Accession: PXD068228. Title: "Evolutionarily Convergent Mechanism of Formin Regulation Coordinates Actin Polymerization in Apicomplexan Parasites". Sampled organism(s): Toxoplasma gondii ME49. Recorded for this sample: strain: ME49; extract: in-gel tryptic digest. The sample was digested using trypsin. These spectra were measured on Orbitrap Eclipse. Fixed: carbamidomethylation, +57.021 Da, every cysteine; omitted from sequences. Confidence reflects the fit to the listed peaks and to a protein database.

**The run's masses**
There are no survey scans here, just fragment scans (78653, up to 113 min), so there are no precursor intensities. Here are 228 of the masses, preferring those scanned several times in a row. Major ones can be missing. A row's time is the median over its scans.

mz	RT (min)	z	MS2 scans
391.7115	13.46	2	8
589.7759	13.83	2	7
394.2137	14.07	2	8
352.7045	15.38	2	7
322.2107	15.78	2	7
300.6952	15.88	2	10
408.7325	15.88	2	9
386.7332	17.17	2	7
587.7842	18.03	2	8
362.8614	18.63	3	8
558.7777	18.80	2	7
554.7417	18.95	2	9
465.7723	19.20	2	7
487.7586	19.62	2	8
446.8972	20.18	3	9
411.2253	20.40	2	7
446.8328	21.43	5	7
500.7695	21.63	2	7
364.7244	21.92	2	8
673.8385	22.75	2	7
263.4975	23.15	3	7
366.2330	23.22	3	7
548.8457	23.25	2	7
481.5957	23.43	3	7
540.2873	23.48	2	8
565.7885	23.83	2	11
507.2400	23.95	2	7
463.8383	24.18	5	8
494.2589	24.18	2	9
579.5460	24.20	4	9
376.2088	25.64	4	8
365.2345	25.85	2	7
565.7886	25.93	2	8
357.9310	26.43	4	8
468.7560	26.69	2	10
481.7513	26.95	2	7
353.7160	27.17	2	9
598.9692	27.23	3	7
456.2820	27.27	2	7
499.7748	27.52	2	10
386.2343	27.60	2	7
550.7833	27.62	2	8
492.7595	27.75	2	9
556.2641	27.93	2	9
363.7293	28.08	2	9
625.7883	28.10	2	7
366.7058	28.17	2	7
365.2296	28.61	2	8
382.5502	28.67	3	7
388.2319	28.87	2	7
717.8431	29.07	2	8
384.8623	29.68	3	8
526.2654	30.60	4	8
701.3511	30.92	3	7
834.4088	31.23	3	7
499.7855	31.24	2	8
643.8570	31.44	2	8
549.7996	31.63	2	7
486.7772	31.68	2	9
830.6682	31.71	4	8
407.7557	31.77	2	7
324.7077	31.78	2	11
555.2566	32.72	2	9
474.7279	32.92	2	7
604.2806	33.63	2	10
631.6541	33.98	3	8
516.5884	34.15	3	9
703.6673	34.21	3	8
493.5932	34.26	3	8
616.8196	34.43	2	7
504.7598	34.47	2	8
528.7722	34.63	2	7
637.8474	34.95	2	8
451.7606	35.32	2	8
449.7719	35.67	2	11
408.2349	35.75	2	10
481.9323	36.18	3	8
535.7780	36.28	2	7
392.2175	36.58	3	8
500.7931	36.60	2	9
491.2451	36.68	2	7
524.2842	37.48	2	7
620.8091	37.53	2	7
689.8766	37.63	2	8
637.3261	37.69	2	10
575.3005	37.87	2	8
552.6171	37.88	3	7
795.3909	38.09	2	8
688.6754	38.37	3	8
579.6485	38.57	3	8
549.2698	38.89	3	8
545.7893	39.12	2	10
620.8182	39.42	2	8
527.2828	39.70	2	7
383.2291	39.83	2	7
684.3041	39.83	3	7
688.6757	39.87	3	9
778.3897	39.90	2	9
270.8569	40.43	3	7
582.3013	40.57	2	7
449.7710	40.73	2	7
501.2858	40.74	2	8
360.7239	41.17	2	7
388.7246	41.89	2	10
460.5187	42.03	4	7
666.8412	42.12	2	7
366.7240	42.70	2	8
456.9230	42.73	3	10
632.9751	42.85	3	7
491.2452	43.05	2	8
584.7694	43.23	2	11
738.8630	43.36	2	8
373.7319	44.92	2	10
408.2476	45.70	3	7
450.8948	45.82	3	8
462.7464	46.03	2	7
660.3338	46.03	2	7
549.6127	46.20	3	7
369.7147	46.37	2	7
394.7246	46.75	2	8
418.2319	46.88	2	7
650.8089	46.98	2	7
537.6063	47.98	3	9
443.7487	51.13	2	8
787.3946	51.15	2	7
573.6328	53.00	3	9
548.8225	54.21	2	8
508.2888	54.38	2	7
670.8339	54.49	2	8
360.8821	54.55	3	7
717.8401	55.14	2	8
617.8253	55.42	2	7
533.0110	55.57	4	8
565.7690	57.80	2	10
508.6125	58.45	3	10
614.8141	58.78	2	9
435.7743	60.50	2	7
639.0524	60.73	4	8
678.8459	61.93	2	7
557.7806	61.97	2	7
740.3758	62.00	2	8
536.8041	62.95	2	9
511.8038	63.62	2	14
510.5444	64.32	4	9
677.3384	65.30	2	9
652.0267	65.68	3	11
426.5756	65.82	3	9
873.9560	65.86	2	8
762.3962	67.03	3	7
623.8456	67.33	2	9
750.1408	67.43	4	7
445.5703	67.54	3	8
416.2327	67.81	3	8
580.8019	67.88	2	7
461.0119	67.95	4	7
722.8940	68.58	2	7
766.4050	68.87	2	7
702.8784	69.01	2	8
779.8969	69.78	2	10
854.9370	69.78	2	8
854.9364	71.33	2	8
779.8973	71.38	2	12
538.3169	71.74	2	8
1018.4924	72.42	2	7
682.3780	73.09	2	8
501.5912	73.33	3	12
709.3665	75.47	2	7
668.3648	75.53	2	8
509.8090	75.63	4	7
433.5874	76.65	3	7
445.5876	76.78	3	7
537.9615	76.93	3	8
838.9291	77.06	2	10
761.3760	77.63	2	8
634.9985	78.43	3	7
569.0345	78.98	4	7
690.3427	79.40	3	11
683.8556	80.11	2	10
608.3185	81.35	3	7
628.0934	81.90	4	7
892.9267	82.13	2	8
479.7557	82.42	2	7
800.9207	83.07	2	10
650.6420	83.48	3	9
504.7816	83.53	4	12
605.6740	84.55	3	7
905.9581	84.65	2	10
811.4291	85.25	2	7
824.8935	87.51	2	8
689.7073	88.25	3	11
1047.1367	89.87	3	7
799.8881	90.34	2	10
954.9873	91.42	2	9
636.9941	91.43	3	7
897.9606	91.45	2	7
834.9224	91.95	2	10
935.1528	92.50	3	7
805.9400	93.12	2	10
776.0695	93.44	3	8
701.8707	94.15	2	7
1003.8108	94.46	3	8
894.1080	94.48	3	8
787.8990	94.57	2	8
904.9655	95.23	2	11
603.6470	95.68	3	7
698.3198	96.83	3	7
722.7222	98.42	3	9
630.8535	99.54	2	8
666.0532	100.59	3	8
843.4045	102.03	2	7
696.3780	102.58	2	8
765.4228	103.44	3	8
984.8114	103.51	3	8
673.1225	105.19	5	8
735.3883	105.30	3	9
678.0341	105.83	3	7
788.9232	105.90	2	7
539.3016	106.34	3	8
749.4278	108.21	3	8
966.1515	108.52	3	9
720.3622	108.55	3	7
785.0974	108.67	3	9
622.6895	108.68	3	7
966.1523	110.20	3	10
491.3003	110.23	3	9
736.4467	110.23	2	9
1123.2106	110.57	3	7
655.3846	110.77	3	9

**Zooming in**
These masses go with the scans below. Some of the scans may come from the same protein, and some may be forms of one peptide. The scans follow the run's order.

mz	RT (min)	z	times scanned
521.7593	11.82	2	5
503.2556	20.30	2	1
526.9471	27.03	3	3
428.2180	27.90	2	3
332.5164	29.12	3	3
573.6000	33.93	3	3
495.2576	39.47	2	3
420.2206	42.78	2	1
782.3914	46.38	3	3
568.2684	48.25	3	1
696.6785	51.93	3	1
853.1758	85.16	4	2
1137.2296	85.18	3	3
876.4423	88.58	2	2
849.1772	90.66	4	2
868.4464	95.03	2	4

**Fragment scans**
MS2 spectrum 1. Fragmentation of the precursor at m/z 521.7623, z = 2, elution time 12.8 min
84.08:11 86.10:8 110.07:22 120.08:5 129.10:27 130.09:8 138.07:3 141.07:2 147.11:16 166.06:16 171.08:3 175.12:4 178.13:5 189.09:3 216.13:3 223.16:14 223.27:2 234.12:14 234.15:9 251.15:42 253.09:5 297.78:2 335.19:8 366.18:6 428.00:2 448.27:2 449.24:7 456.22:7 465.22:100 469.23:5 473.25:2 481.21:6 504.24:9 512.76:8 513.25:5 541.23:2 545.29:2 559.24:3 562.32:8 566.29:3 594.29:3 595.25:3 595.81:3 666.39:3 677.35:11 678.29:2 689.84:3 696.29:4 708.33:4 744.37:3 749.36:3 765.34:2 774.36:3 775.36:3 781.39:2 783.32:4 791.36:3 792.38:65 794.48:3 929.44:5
Peptide call: LHDDINTSK
How sure: secure
Next best: none
Peak identities:
465.22,y8^2
792.38,y7
251.15,b2
129.10,y1-H2O
110.07,immonium H
147.11,y1
223.16,a2
84.08,immonium K-NH3
677.35,y6
234.15,y2
86.10,immonium L/I
512.76,precursor-H2O^2
130.09,y1-NH3
562.32,y5
335.19,y3
449.24,y4
456.22,y8-H2O^2
366.18,b3
481.21,b4
929.44,y8
253.09,internal-HD
513.25,precursor-NH3^2
708.33,b6
171.08,internal-TS-H2O
775.36,y7-NH3
566.29,a5
594.29,b5
216.13,y2-H2O
774.36,y7-H2O
189.09,internal-TS
545.29,y5-NH3

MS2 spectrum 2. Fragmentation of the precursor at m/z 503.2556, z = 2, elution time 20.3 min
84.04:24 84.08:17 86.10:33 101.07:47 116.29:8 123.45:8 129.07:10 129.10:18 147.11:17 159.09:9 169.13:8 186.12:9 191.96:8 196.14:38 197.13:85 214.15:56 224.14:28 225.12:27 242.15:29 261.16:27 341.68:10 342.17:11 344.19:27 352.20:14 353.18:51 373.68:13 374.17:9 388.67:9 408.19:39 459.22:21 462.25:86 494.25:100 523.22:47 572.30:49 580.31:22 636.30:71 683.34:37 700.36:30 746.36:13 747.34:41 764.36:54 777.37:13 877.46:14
Peptide call: QLQLDM[Oxidation]GGK
How sure: secure
Next best: none
Peak identities:
494.25,precursor-H2O^2
636.30,y6
214.15,a2
764.36,y7
353.18,b3-NH3
572.30,y6-CH4SO
101.07,a1
523.22,y5
747.34,y7-NH3
408.19,y4
86.10,immonium L/I
700.36,y7-CH4SO
242.15,b2
224.14,b2-H2O
225.12,b2-NH3
261.16,y3
344.19,y4-CH4SO
84.04,immonium Q-NH3
580.31,b5-H2O
459.22,y5-CH4SO
129.10,y1-H2O
84.08,immonium K-NH3
147.11,y1
352.20,b3-H2O
746.36,y7-H2O
373.68,y7-H2O^2
186.12,y2-H2O
374.17,y7-NH3^2

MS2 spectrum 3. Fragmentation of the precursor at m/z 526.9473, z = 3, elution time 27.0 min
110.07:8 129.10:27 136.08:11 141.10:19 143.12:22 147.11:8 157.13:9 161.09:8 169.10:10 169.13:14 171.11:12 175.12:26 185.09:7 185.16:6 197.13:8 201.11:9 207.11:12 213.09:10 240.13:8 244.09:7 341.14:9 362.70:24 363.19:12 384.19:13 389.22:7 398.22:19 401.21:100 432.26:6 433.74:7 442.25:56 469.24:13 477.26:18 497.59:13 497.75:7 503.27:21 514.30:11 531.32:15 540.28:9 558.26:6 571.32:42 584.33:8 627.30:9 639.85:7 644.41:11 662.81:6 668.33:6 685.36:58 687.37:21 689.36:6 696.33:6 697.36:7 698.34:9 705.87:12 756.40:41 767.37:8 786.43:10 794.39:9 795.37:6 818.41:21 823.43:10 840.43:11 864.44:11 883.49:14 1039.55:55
Peptide call: APDQKPSVANGLPER
How sure: secure
Next best: none
Peak identities:
401.21,y3
685.36,y6
1039.55,y10
571.32,y5
756.40,y7
175.12,y1
143.12,internal-VA-CO
503.27,y14^3
141.10,a2
469.24,internal-PDQK
384.19,y3-NH3
705.87,y13^2
171.11,internal-VA
514.30,y4
213.09,internal-PD
169.10,b2
823.43,b8
341.14,internal-PDQ
201.11,y3^2
584.33,y11^2
639.85,y12-NH3^2
185.09,internal-PS
697.36,y13-NH3^2
244.09,internal-DQ
668.33,y6-NH3

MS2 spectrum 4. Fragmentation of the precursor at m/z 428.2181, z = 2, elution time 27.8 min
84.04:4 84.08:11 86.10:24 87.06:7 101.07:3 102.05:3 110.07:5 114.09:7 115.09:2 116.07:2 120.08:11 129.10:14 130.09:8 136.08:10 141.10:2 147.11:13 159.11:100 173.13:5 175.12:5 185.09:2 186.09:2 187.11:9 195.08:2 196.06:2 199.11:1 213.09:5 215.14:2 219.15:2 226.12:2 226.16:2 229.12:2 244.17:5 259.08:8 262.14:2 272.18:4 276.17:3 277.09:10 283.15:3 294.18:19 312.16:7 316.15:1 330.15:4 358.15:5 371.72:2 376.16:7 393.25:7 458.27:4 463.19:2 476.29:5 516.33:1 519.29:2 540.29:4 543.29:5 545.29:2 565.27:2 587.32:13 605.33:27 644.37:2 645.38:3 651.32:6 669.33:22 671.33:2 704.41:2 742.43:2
Peptide call: SVEM[Oxidation]VFK
How sure: secure
Next best: none
Peak identities:
159.11,a2
605.33,y5-CH4SO
669.33,y5
294.18,y2
129.10,y1-H2O
147.11,y1
120.08,immonium F
84.08,immonium K-NH3
277.09,internal-EM[Oxidation]
187.11,b2
259.08,internal-EM[Oxidation]-H2O
130.09,y1-NH3
393.25,y3
376.16,internal-VEM[Oxidation]
651.32,y5-H2O
476.29,y4-CH4SO
358.15,internal-VEM[Oxidation]-H2O
540.29,y4
84.04,immonium E-H2O
102.05,immonium E
276.17,y2-H2O
704.41,y6-CH4SO
463.19,b4
229.12,internal-VE
316.15,b3

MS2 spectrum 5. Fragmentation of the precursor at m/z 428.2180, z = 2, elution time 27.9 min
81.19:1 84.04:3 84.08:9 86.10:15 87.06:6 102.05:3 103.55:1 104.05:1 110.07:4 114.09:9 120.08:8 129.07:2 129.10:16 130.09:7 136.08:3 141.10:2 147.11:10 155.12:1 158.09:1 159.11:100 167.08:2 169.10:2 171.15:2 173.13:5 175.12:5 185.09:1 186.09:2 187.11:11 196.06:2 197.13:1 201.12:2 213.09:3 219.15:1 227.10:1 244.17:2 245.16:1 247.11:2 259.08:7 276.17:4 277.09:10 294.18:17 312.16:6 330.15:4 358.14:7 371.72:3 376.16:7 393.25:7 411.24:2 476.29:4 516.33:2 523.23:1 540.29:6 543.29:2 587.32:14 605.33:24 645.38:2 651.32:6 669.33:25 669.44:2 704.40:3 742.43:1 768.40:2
Same precursor as scan 4 and at about the same time. Recurring here: that scan's b2, y1, y2, y3, y4 and y5.
Peptide call: SVEM[Oxidation]VFK
How sure: secure
Next best: none
Peak identities:
159.11,a2
669.33,y5
605.33,y5-CH4SO
294.18,y2
129.10,y1-H2O
187.11,b2
277.09,internal-EM[Oxidation]
147.11,y1
84.08,immonium K-NH3
120.08,immonium F
393.25,y3
376.16,internal-VEM[Oxidation]
358.14,internal-VEM[Oxidation]-H2O
259.08,internal-EM[Oxidation]-H2O
130.09,y1-NH3
540.29,y4
651.32,y5-H2O
476.29,y4-CH4SO
276.17,y2-H2O
84.04,immonium E-H2O
102.05,immonium E
704.40,y6-CH4SO
768.40,y6
247.11,internal-M[Oxidation]V
169.10,b2-H2O
104.05,immonium M

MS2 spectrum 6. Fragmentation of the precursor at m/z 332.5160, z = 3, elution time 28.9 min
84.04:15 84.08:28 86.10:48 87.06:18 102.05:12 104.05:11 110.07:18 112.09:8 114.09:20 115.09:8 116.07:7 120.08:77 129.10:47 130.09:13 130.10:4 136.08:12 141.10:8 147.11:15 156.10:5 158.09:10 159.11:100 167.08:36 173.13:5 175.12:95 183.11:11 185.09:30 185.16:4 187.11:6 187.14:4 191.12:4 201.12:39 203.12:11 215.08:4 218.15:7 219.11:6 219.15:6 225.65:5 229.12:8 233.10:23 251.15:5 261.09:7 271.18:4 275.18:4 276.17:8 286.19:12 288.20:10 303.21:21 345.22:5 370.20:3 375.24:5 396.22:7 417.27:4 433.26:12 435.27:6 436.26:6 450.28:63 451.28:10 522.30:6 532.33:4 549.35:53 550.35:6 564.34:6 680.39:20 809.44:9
Compared with scan 4, this peptide measures about 140.10 Da heavier. Shared peaks include scan 4's b2. Moved by the same mass: that scan's y4 to 680.39 (y5 here), y5 to 809.44 (y6 here).
Peptide call: SVEMVFKR
How sure: secure
Next best: none
Peak identities:
159.11,a2
175.12,y1
120.08,immonium F
450.28,y3
549.35,y4
201.12,internal-VE-CO
84.08,immonium K-NH3
233.10,internal-EM-CO
303.21,y2
680.39,y5
84.04,immonium E-H2O
286.19,y2-NH3
102.05,immonium E
433.26,y3-NH3
104.05,immonium M
158.09,y1-NH3
809.44,y6
229.12,internal-VE
276.17,internal-FK
112.09,immonium R-NH3
261.09,internal-EM
396.22,y6-H2O^2
187.11,b2
225.65,y3^2
275.18,y4^2
532.33,y4-NH3

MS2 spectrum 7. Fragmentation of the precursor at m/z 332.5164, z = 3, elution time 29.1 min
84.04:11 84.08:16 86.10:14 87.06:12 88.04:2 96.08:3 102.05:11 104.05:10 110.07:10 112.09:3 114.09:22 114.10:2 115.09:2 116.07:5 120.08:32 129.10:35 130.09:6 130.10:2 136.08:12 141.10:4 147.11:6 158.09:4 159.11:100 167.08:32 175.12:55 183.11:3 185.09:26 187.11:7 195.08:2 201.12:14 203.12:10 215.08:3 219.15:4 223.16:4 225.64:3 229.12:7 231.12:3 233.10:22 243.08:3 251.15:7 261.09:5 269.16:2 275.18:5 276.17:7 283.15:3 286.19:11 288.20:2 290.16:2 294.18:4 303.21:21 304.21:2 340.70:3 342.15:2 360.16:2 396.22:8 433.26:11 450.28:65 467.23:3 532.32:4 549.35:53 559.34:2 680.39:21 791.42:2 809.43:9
The same precursor as scan 6 and at about the same time. Recurring here: that scan's y1, y2, y3, y3^2, y4, y4^2, y5 and y6.
Peptide call: SVEMVFKR
How sure: secure
Next best: none
Peak identities:
159.11,a2
450.28,y3
175.12,y1
549.35,y4
120.08,immonium F
233.10,internal-EM-CO
303.21,y2
680.39,y5
84.08,immonium K-NH3
201.12,internal-VE-CO
286.19,y2-NH3
433.26,y3-NH3
102.05,immonium E
84.04,immonium E-H2O
203.12,internal-MV-CO
104.05,immonium M
809.43,y6
396.22,y6-H2O^2
276.17,internal-FK
187.11,b2
229.12,internal-VE
261.09,internal-EM
275.18,y4^2
532.32,y4-NH3
158.09,y1-NH3
243.08,internal-EM-H2O
231.12,internal-MV
112.09,immonium R-NH3
340.70,y5^2
225.64,y3^2
342.15,internal-VEM-H2O
360.16,internal-VEM

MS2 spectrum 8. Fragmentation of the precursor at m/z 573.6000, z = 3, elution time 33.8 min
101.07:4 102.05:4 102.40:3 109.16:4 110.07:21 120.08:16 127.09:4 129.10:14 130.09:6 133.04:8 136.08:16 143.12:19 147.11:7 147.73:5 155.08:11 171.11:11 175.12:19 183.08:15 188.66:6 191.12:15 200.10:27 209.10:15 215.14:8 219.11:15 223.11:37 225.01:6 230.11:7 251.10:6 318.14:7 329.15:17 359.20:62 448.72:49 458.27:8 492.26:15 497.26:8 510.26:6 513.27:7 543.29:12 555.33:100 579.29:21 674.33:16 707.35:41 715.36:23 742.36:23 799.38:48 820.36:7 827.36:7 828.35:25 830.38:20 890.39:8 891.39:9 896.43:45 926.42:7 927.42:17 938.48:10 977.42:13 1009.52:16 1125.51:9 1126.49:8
Peptide call: AQELATQM[Oxidation]DCPVPSR
How sure: secure
Next best: none
Peak identities:
555.33,y5
359.20,y3
200.10,b2
715.36,y6
830.38,y7
175.12,y1
329.15,b3
183.08,b2-NH3
977.42,y8
458.27,y4
133.04,immonium C(cam)
513.27,b5
102.05,immonium E
101.07,immonium Q
Likely interfering peptide: SYPGYSPYGR (2+), giving b2 251.10, y4 492.26, y5 579.29, y6 742.36, y7 799.38, y8 896.43

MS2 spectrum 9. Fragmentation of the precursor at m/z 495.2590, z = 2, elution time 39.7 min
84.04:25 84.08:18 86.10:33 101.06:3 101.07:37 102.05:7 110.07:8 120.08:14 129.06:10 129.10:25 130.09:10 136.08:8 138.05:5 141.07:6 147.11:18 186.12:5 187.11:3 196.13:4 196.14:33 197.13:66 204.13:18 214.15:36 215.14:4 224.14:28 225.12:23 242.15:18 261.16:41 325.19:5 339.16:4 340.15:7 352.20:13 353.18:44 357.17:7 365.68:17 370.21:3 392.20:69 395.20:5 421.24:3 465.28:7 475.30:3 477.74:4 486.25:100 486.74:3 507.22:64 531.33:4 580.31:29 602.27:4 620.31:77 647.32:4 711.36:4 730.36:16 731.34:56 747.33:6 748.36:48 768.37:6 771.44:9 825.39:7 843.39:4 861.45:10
Compared with scan 2, the neutral mass is about 15.99 Da lighter. The peaks in common include that scan's b2, y1 and y3. Shifted by that mass: that scan's y4 to 392.20, y5 to 507.22, y6 to 620.31, y7 to 748.36.
Peptide call: QLQLDMGGK
How sure: secure
Next best: none
Peak identities:
486.25,precursor-H2O^2
620.31,y6
392.20,y4
507.22,y5
731.34,y7-NH3
748.36,y7
353.18,b3-NH3
261.16,y3
101.07,a1
214.15,a2
86.10,immonium L/I
580.31,b5-H2O
224.14,b2-H2O
84.04,immonium Q-NH3
129.10,y1-H2O
225.12,b2-NH3
147.11,y1
204.13,y2
242.15,b2
84.08,immonium K-NH3
365.68,y7-H2O^2
730.36,y7-H2O
352.20,b3-H2O
130.09,y1-NH3
861.45,y8
357.17,internal-QLD
825.39,b8-H2O
465.28,b4-H2O
768.37,b7-H2O
186.12,y2-H2O
843.39,b8
486.74,precursor-NH3^2
370.21,b3
187.11,y2-NH3

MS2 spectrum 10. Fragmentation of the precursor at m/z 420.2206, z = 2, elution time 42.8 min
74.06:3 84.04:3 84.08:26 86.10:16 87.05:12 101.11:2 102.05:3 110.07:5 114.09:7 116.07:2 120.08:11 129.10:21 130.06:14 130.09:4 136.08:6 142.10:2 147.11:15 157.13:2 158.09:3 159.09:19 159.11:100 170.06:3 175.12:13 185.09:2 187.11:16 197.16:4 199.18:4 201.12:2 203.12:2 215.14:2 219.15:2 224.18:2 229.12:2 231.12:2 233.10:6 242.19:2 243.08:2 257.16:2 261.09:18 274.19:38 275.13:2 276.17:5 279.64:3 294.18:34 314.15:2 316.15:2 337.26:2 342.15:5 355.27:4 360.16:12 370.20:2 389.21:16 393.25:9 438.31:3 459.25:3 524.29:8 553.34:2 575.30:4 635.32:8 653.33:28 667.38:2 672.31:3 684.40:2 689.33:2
Relative to scan 5, this peptide measures about 15.99 Da lighter. The peaks in common include scan 5's b2, y1, y2 and y3. Moved by the same mass: that scan's y4 to 524.29, y5 to 653.33.
Peptide call: SVEMVFK
How sure: secure
Next best: none
Peak identities:
159.11,a2
294.18,y2
653.33,y5
84.08,immonium K-NH3
129.10,y1-H2O
261.09,internal-EM
187.11,b2
147.11,y1
360.16,internal-VEM
120.08,immonium F
393.25,y3
524.29,y4
635.32,y5-H2O
233.10,internal-EM-CO
276.17,y2-H2O
342.15,internal-VEM-H2O
130.09,y1-NH3
102.05,immonium E
84.04,immonium E-H2O
316.15,b3
229.12,internal-VE
203.12,internal-MV-CO
243.08,internal-EM-H2O
231.12,internal-MV
101.11,immonium K
201.12,internal-VE-CO

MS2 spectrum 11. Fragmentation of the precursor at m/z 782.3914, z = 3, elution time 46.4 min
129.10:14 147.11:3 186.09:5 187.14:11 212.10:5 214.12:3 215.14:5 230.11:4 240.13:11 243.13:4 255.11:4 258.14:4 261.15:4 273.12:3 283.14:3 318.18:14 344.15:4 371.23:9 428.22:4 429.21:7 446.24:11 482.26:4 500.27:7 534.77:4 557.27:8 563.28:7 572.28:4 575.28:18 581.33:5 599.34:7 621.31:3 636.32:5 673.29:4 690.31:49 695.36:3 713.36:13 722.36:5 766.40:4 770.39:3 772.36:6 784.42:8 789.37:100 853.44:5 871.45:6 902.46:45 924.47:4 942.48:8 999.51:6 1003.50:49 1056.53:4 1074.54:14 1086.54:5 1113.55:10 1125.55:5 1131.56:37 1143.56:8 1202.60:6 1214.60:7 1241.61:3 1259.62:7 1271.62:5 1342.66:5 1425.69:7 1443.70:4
Peptide call: EKIEVNASAGSGAGATIVDEQGNK
How sure: secure
Next best: none
Peak identities:
789.37,y7
1003.50,y9
690.31,y6
902.46,y8
1131.56,y11
575.28,y5
1074.54,y10
129.10,y1-H2O
318.18,y3
240.13,b2-H2O
187.14,internal-TI-CO
446.24,y4
1113.55,y11-H2O
371.23,b3
784.42,b7
942.48,b9
1143.56,b12
500.27,b4
429.21,y4-NH3
1214.60,b13
1259.62,y13
1425.69,b16-H2O
599.34,b5
563.28,b12-H2O^2
871.45,b8
999.51,b10
1202.60,y12
212.10,internal-ASA-H2O
1086.54,b11
581.33,b5-H2O
186.09,internal-NA
636.32,b14^2
853.44,b8-H2O
1342.66,b15
722.36,b16^2
1125.55,b12-H2O
215.14,internal-TI
1271.62,b14
482.26,b4-H2O
230.11,internal-ASA
261.15,y2
924.47,b9-H2O
255.11,internal-NAS-H2O
243.13,internal-IE
1056.53,y10-H2O
534.77,b11-H2O^2
428.22,y4-H2O
766.40,b7-H2O
1443.70,b16
572.28,b12^2
258.14,b2
273.12,internal-NAS
147.11,y1
770.39,b17-NH3^2
1241.61,y13-H2O
621.31,y13-H2O^2
214.12,internal-VN

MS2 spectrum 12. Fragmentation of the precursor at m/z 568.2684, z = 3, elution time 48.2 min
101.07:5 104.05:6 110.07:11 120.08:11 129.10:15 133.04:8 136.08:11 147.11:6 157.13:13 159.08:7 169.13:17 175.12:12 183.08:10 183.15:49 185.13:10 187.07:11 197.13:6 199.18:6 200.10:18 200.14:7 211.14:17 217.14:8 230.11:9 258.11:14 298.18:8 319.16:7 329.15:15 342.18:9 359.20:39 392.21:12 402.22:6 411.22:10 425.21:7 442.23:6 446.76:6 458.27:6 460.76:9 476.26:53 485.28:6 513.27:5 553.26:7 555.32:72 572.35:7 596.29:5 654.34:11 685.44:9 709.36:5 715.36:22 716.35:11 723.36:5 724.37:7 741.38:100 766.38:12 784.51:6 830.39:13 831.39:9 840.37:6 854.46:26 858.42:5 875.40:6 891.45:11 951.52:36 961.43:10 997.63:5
Against scan 8, the neutral mass is about 15.99 Da lighter. The peaks in common include that scan's b3, b5, y1, y3, y4, y5, y6 and y7. Moved by the same mass: that scan's y8 to 961.43.
Peptide call: AQELATQMDCPVPSR
How sure: secure
Next best: none
Peak identities:
555.32,y5
359.20,y3
715.36,y6
200.10,b2
329.15,b3
830.39,y7
175.12,y1
961.43,y8
183.08,b2-NH3
342.18,y3-NH3
133.04,immonium C(cam)
425.21,b4-NH3
724.37,b7-H2O
442.23,b4
104.05,immonium M
458.27,y4
485.28,a5
101.07,immonium Q
513.27,b5
596.29,b6-H2O
Likely interfering peptide: IAPISVYTSGK (2+), giving y1 147.11, b2 185.13, y4 392.21, y6 654.34, y7 741.38, y8 854.46, y9 951.52

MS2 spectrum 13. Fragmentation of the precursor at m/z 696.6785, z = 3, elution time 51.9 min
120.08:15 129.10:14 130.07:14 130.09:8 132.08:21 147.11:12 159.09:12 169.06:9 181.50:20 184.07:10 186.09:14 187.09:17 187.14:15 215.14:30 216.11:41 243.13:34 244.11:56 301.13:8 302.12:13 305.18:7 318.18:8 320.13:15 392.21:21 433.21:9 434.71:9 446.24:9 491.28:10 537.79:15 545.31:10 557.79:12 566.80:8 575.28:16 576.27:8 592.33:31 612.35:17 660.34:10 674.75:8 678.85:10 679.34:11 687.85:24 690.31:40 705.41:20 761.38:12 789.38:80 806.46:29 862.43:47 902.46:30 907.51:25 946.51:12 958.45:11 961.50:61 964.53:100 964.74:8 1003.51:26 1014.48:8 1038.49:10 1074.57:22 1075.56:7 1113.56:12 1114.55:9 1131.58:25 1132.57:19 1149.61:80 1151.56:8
Relative to scan 11, the neutral mass is about 257.14 Da lighter. Shared peaks include that scan's y3, y4, y5, y6, y7, y8, y9 and y11. Moved by the same mass: that scan's b4 to 243.13 (b2 here), b14 to 1014.48 (b12 here).
Peptide call: IEVNASAGSGAGATIVDEQGNK
How sure: secure
Next best: none
Peak identities:
789.38,y7
690.31,y6
243.13,b2
902.46,y8
215.14,a2
1003.51,y9
1131.58,y11
575.28,y5
129.10,y1-H2O
186.09,internal-GAG
147.11,y1
1113.56,y11-H2O
1114.55,y11-NH3
446.24,y4
1014.48,b12
130.09,y1-NH3
318.18,y3

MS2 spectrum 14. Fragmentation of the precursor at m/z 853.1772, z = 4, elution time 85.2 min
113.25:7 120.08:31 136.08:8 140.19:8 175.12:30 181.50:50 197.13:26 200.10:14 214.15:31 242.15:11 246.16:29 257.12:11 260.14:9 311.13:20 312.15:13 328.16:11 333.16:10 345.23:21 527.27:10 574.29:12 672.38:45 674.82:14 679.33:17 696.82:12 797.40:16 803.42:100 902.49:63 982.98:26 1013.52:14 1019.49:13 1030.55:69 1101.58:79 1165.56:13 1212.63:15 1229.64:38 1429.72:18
Peptide call: QLSVEM[Oxidation]NPHLEALNQFNAQQAQVMNNVVAR
How sure: probable
Next best: none
Peak identities:
803.42,y7
1101.58,y10
1030.55,y9
902.49,y8
672.38,y6
1229.64,y11
120.08,immonium F
214.15,a2
175.12,y1
246.16,y2
345.23,y3
1212.63,y11-NH3
1013.52,y9-NH3
200.10,internal-AQ
1165.56,b10
312.15,b3-NH3
574.29,b10-H2O^2
257.12,internal-QQ
242.15,b2
333.16,internal-FNA

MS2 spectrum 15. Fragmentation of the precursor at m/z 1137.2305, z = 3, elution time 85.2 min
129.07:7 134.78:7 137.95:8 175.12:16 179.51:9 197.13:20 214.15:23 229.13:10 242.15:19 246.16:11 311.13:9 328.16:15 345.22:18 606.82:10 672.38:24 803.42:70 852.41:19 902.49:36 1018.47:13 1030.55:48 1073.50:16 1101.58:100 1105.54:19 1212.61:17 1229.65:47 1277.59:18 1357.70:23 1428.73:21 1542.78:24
Same neutral mass as scan 14, in a different charge state and at about the same time. Shared peaks include scan 14's y2, y3, y6, y7, y8, y9, y10 and y11.
Peptide call: QLSVEM[Oxidation]NPHLEALNQFNAQQAQVMNNVVAR
How sure: probable
Next best: none
Peak identities:
1101.58,y10
803.42,y7
1030.55,y9
1229.65,y11
902.49,y8
1542.78,y14
672.38,y6
214.15,a2
1357.70,y12
1428.73,y13
852.41,b15-NH3^2
242.15,b2
345.22,y3
1277.59,b11-NH3
1212.61,y11-NH3
175.12,y1
328.16,internal-AQQ
1018.47,b18-NH3^2
246.16,y2
606.82,y11-NH3^2
229.13,y2-NH3

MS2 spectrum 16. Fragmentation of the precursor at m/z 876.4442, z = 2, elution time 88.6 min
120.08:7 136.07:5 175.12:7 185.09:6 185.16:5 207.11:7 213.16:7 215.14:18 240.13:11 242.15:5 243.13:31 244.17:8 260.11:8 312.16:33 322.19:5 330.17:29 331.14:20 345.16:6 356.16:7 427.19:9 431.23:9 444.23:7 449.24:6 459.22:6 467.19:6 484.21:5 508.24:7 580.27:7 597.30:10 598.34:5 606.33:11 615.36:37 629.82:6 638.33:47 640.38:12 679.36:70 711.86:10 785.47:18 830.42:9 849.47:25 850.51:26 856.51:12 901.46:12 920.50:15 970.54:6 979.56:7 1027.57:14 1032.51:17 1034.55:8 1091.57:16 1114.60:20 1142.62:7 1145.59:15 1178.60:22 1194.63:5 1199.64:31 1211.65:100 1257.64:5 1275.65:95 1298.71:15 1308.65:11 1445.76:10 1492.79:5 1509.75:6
Peptide call: LESFPSGNAGIPM[Oxidation]IFR
How sure: secure
Next best: none
Peak identities:
1211.65,y12-CH4SO
1275.65,y12
679.36,y5
638.33,y12^2
615.36,y5-CH4SO
312.16,b3-H2O
243.13,b2
330.17,b3
849.47,y7
1178.60,y11
1114.60,y11-CH4SO
785.47,y7-CH4SO
215.14,a2
1091.57,y10
920.50,y8
1027.57,y10-CH4SO
856.51,y8-CH4SO
606.33,y12-CH4SO^2
711.86,y13^2
1445.76,y14-CH4SO
427.19,internal-PSGNA
1034.55,y9
120.08,immonium F
356.16,internal-PSGN
175.12,y1
459.22,b4-H2O
1509.75,y14
970.54,y9-CH4SO
185.09,internal-PS
629.82,y12-NH3^2
1257.64,y12-H2O
242.15,internal-AGI
484.21,internal-PSGNAG
322.19,y2

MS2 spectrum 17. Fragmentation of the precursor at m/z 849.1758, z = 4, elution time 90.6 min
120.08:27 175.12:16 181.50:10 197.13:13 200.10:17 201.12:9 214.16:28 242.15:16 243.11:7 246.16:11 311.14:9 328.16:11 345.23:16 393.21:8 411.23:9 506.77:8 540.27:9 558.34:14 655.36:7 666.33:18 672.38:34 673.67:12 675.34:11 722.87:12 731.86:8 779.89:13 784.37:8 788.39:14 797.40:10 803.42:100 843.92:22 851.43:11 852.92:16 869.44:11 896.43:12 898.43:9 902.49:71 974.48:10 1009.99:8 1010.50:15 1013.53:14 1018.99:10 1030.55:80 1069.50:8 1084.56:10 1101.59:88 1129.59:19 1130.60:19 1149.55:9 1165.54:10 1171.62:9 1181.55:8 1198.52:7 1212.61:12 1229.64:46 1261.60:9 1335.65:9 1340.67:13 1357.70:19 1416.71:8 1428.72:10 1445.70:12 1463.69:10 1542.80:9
Relative to scan 15, the neutral mass is about 16.00 Da lighter. Recurring here: that scan's y7, y8, y9, y10, y11, y12, y13 and y14.
Peptide call: QLSVEMNPHLEALNQFNAQQAQVMNNVVAR
How sure: secure
Next best: none
Peak identities:
803.42,y7
1101.59,y10
1030.55,y9
902.49,y8
1229.64,y11
672.38,y6
214.16,a2
120.08,immonium F
843.92,b15-H2O^2
1357.70,y12
666.33,b12-H2O^2
200.10,internal-AQ
345.23,y3
852.92,b15^2
242.15,b2
175.12,y1
1010.50,b18-H2O^2 isotope
558.34,y5
1013.53,y9-NH3
779.89,b14-H2O^2
1340.67,y12-NH3
1445.70,b13-NH3
1212.61,y11-NH3
722.87,b13-H2O^2
675.34,b12^2
328.16,internal-AQQ
246.16,y2
1428.72,y13
974.48,b17-H2O^2
1084.56,y10-NH3
1018.99,b18^2
1261.60,b11-NH3
201.12,internal-LS
540.27,b5-NH3
411.23,b4-NH3
1542.80,y14
1009.99,b18-H2O^2
784.37,b7-H2O
655.36,y6-NH3
243.11,internal-NQ

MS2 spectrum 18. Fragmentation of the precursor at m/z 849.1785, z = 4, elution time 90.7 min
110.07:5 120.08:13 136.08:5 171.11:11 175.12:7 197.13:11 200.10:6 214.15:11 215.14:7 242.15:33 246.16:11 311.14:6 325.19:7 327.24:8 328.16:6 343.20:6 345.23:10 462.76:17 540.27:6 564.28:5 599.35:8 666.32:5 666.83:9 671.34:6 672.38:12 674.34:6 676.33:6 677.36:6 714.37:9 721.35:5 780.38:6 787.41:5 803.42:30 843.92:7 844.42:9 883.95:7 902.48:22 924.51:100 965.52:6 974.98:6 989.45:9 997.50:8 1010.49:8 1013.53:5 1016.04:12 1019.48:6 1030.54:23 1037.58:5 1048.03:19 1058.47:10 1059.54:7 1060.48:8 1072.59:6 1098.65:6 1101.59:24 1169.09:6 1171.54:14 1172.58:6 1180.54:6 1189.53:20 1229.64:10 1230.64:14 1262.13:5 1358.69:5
Same precursor as scan 17 and at about the same time. Shared peaks include scan 17's y2, y3, y6, y7, y8, y9, y10 and y11.
Peptide call: QLSVEMNPHLEALNQFNAQQAQVMNNVVAR
How sure: probable
Next best: none
Peak identities:
242.15,b2
803.42,y7
1101.59,y10
1030.54,y9
902.48,y8
1230.64,y11 isotope
120.08,immonium F
672.38,y6
214.15,a2
246.16,y2
345.23,y3
1229.64,y11
844.42,b15-H2O^2 isotope
1010.49,b18-NH3^2
843.92,b15-H2O^2
175.12,y1
540.27,b5-NH3
780.38,b14-NH3^2
328.16,internal-AQQ
666.32,b12-H2O^2
110.07,immonium H
1013.53,y9-NH3
Likely interfering peptide: LGALTSDSEDAEITNLGHLM[Oxidation]M[Oxidation]QLPIDTHLTK (4+), giving b2 171.11, y5 599.35, y6 714.37, y8 924.51, b11 1060.48

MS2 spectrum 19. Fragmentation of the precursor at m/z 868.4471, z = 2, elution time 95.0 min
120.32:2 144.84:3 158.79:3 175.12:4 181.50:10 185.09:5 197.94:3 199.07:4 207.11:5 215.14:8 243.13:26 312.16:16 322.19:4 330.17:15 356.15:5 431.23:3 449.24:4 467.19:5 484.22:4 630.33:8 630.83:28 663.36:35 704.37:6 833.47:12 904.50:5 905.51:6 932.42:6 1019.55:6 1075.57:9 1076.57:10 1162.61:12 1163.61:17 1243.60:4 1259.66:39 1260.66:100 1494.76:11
Against scan 16, this peptide measures about 15.99 Da lighter. The peaks in common include that scan's b2, b3, y1 and y2. Moved by the same mass: scan 16's y5 to 663.36, y7 to 833.47, y10 to 1075.57, y11 to 1162.61, y12 to 1259.66.
Peptide call: LESFPSGNAGIPMIFR
How sure: secure
Next best: none
Peak identities:
1259.66,y12
663.36,y5
243.13,b2
312.16,b3-H2O
330.17,b3
1162.61,y11
833.47,y7
1076.57,y10 isotope
1075.57,y10
630.33,y12^2
215.14,a2
185.09,internal-PS
356.15,internal-PSGN
175.12,y1
322.19,y2

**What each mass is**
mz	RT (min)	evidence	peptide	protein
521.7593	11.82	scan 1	LHDDINTSK	IMC7
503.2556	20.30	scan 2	QLQLDM[Oxidation]GGK	IMC7
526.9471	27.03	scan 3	APDQKPSVANGLPER	IMC7
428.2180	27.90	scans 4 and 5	SVEM[Oxidation]VFK	IMC7
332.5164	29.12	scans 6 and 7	SVEMVFKR	IMC7
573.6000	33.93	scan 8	AQELATQM[Oxidation]DCPVPSR	IMC7
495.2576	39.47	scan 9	QLQLDMGGK	IMC7
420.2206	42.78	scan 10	SVEMVFK	IMC7
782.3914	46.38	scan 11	EKIEVNASAGSGAGATIVDEQGNK	IMC7
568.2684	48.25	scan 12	AQELATQMDCPVPSR	IMC7
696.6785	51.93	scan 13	IEVNASAGSGAGATIVDEQGNK	IMC7
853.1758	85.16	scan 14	QLSVEM[Oxidation]NPHLEALNQFNAQQAQVMNNVVAR	IMC7
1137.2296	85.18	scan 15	QLSVEM[Oxidation]NPHLEALNQFNAQQAQVMNNVVAR	IMC7
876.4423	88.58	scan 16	LESFPSGNAGIPM[Oxidation]IFR	IMC7
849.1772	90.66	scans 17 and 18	QLSVEMNPHLEALNQFNAQQAQVMNNVVAR	IMC7
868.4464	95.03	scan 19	LESFPSGNAGIPMIFR	IMC7

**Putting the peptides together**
- Scans 1, 2, 3, 4, 5, 6, 7, 8, 9, 10, 11, 12, 13, 14, 15, 16, 17, 18 and 19: 10 peptides of Alveolin domain containing intermediate filament IMC7 (IMC7, S8GJM7). These scans cover residues 231-308, 312-328 and 353-383 of its 429 residues.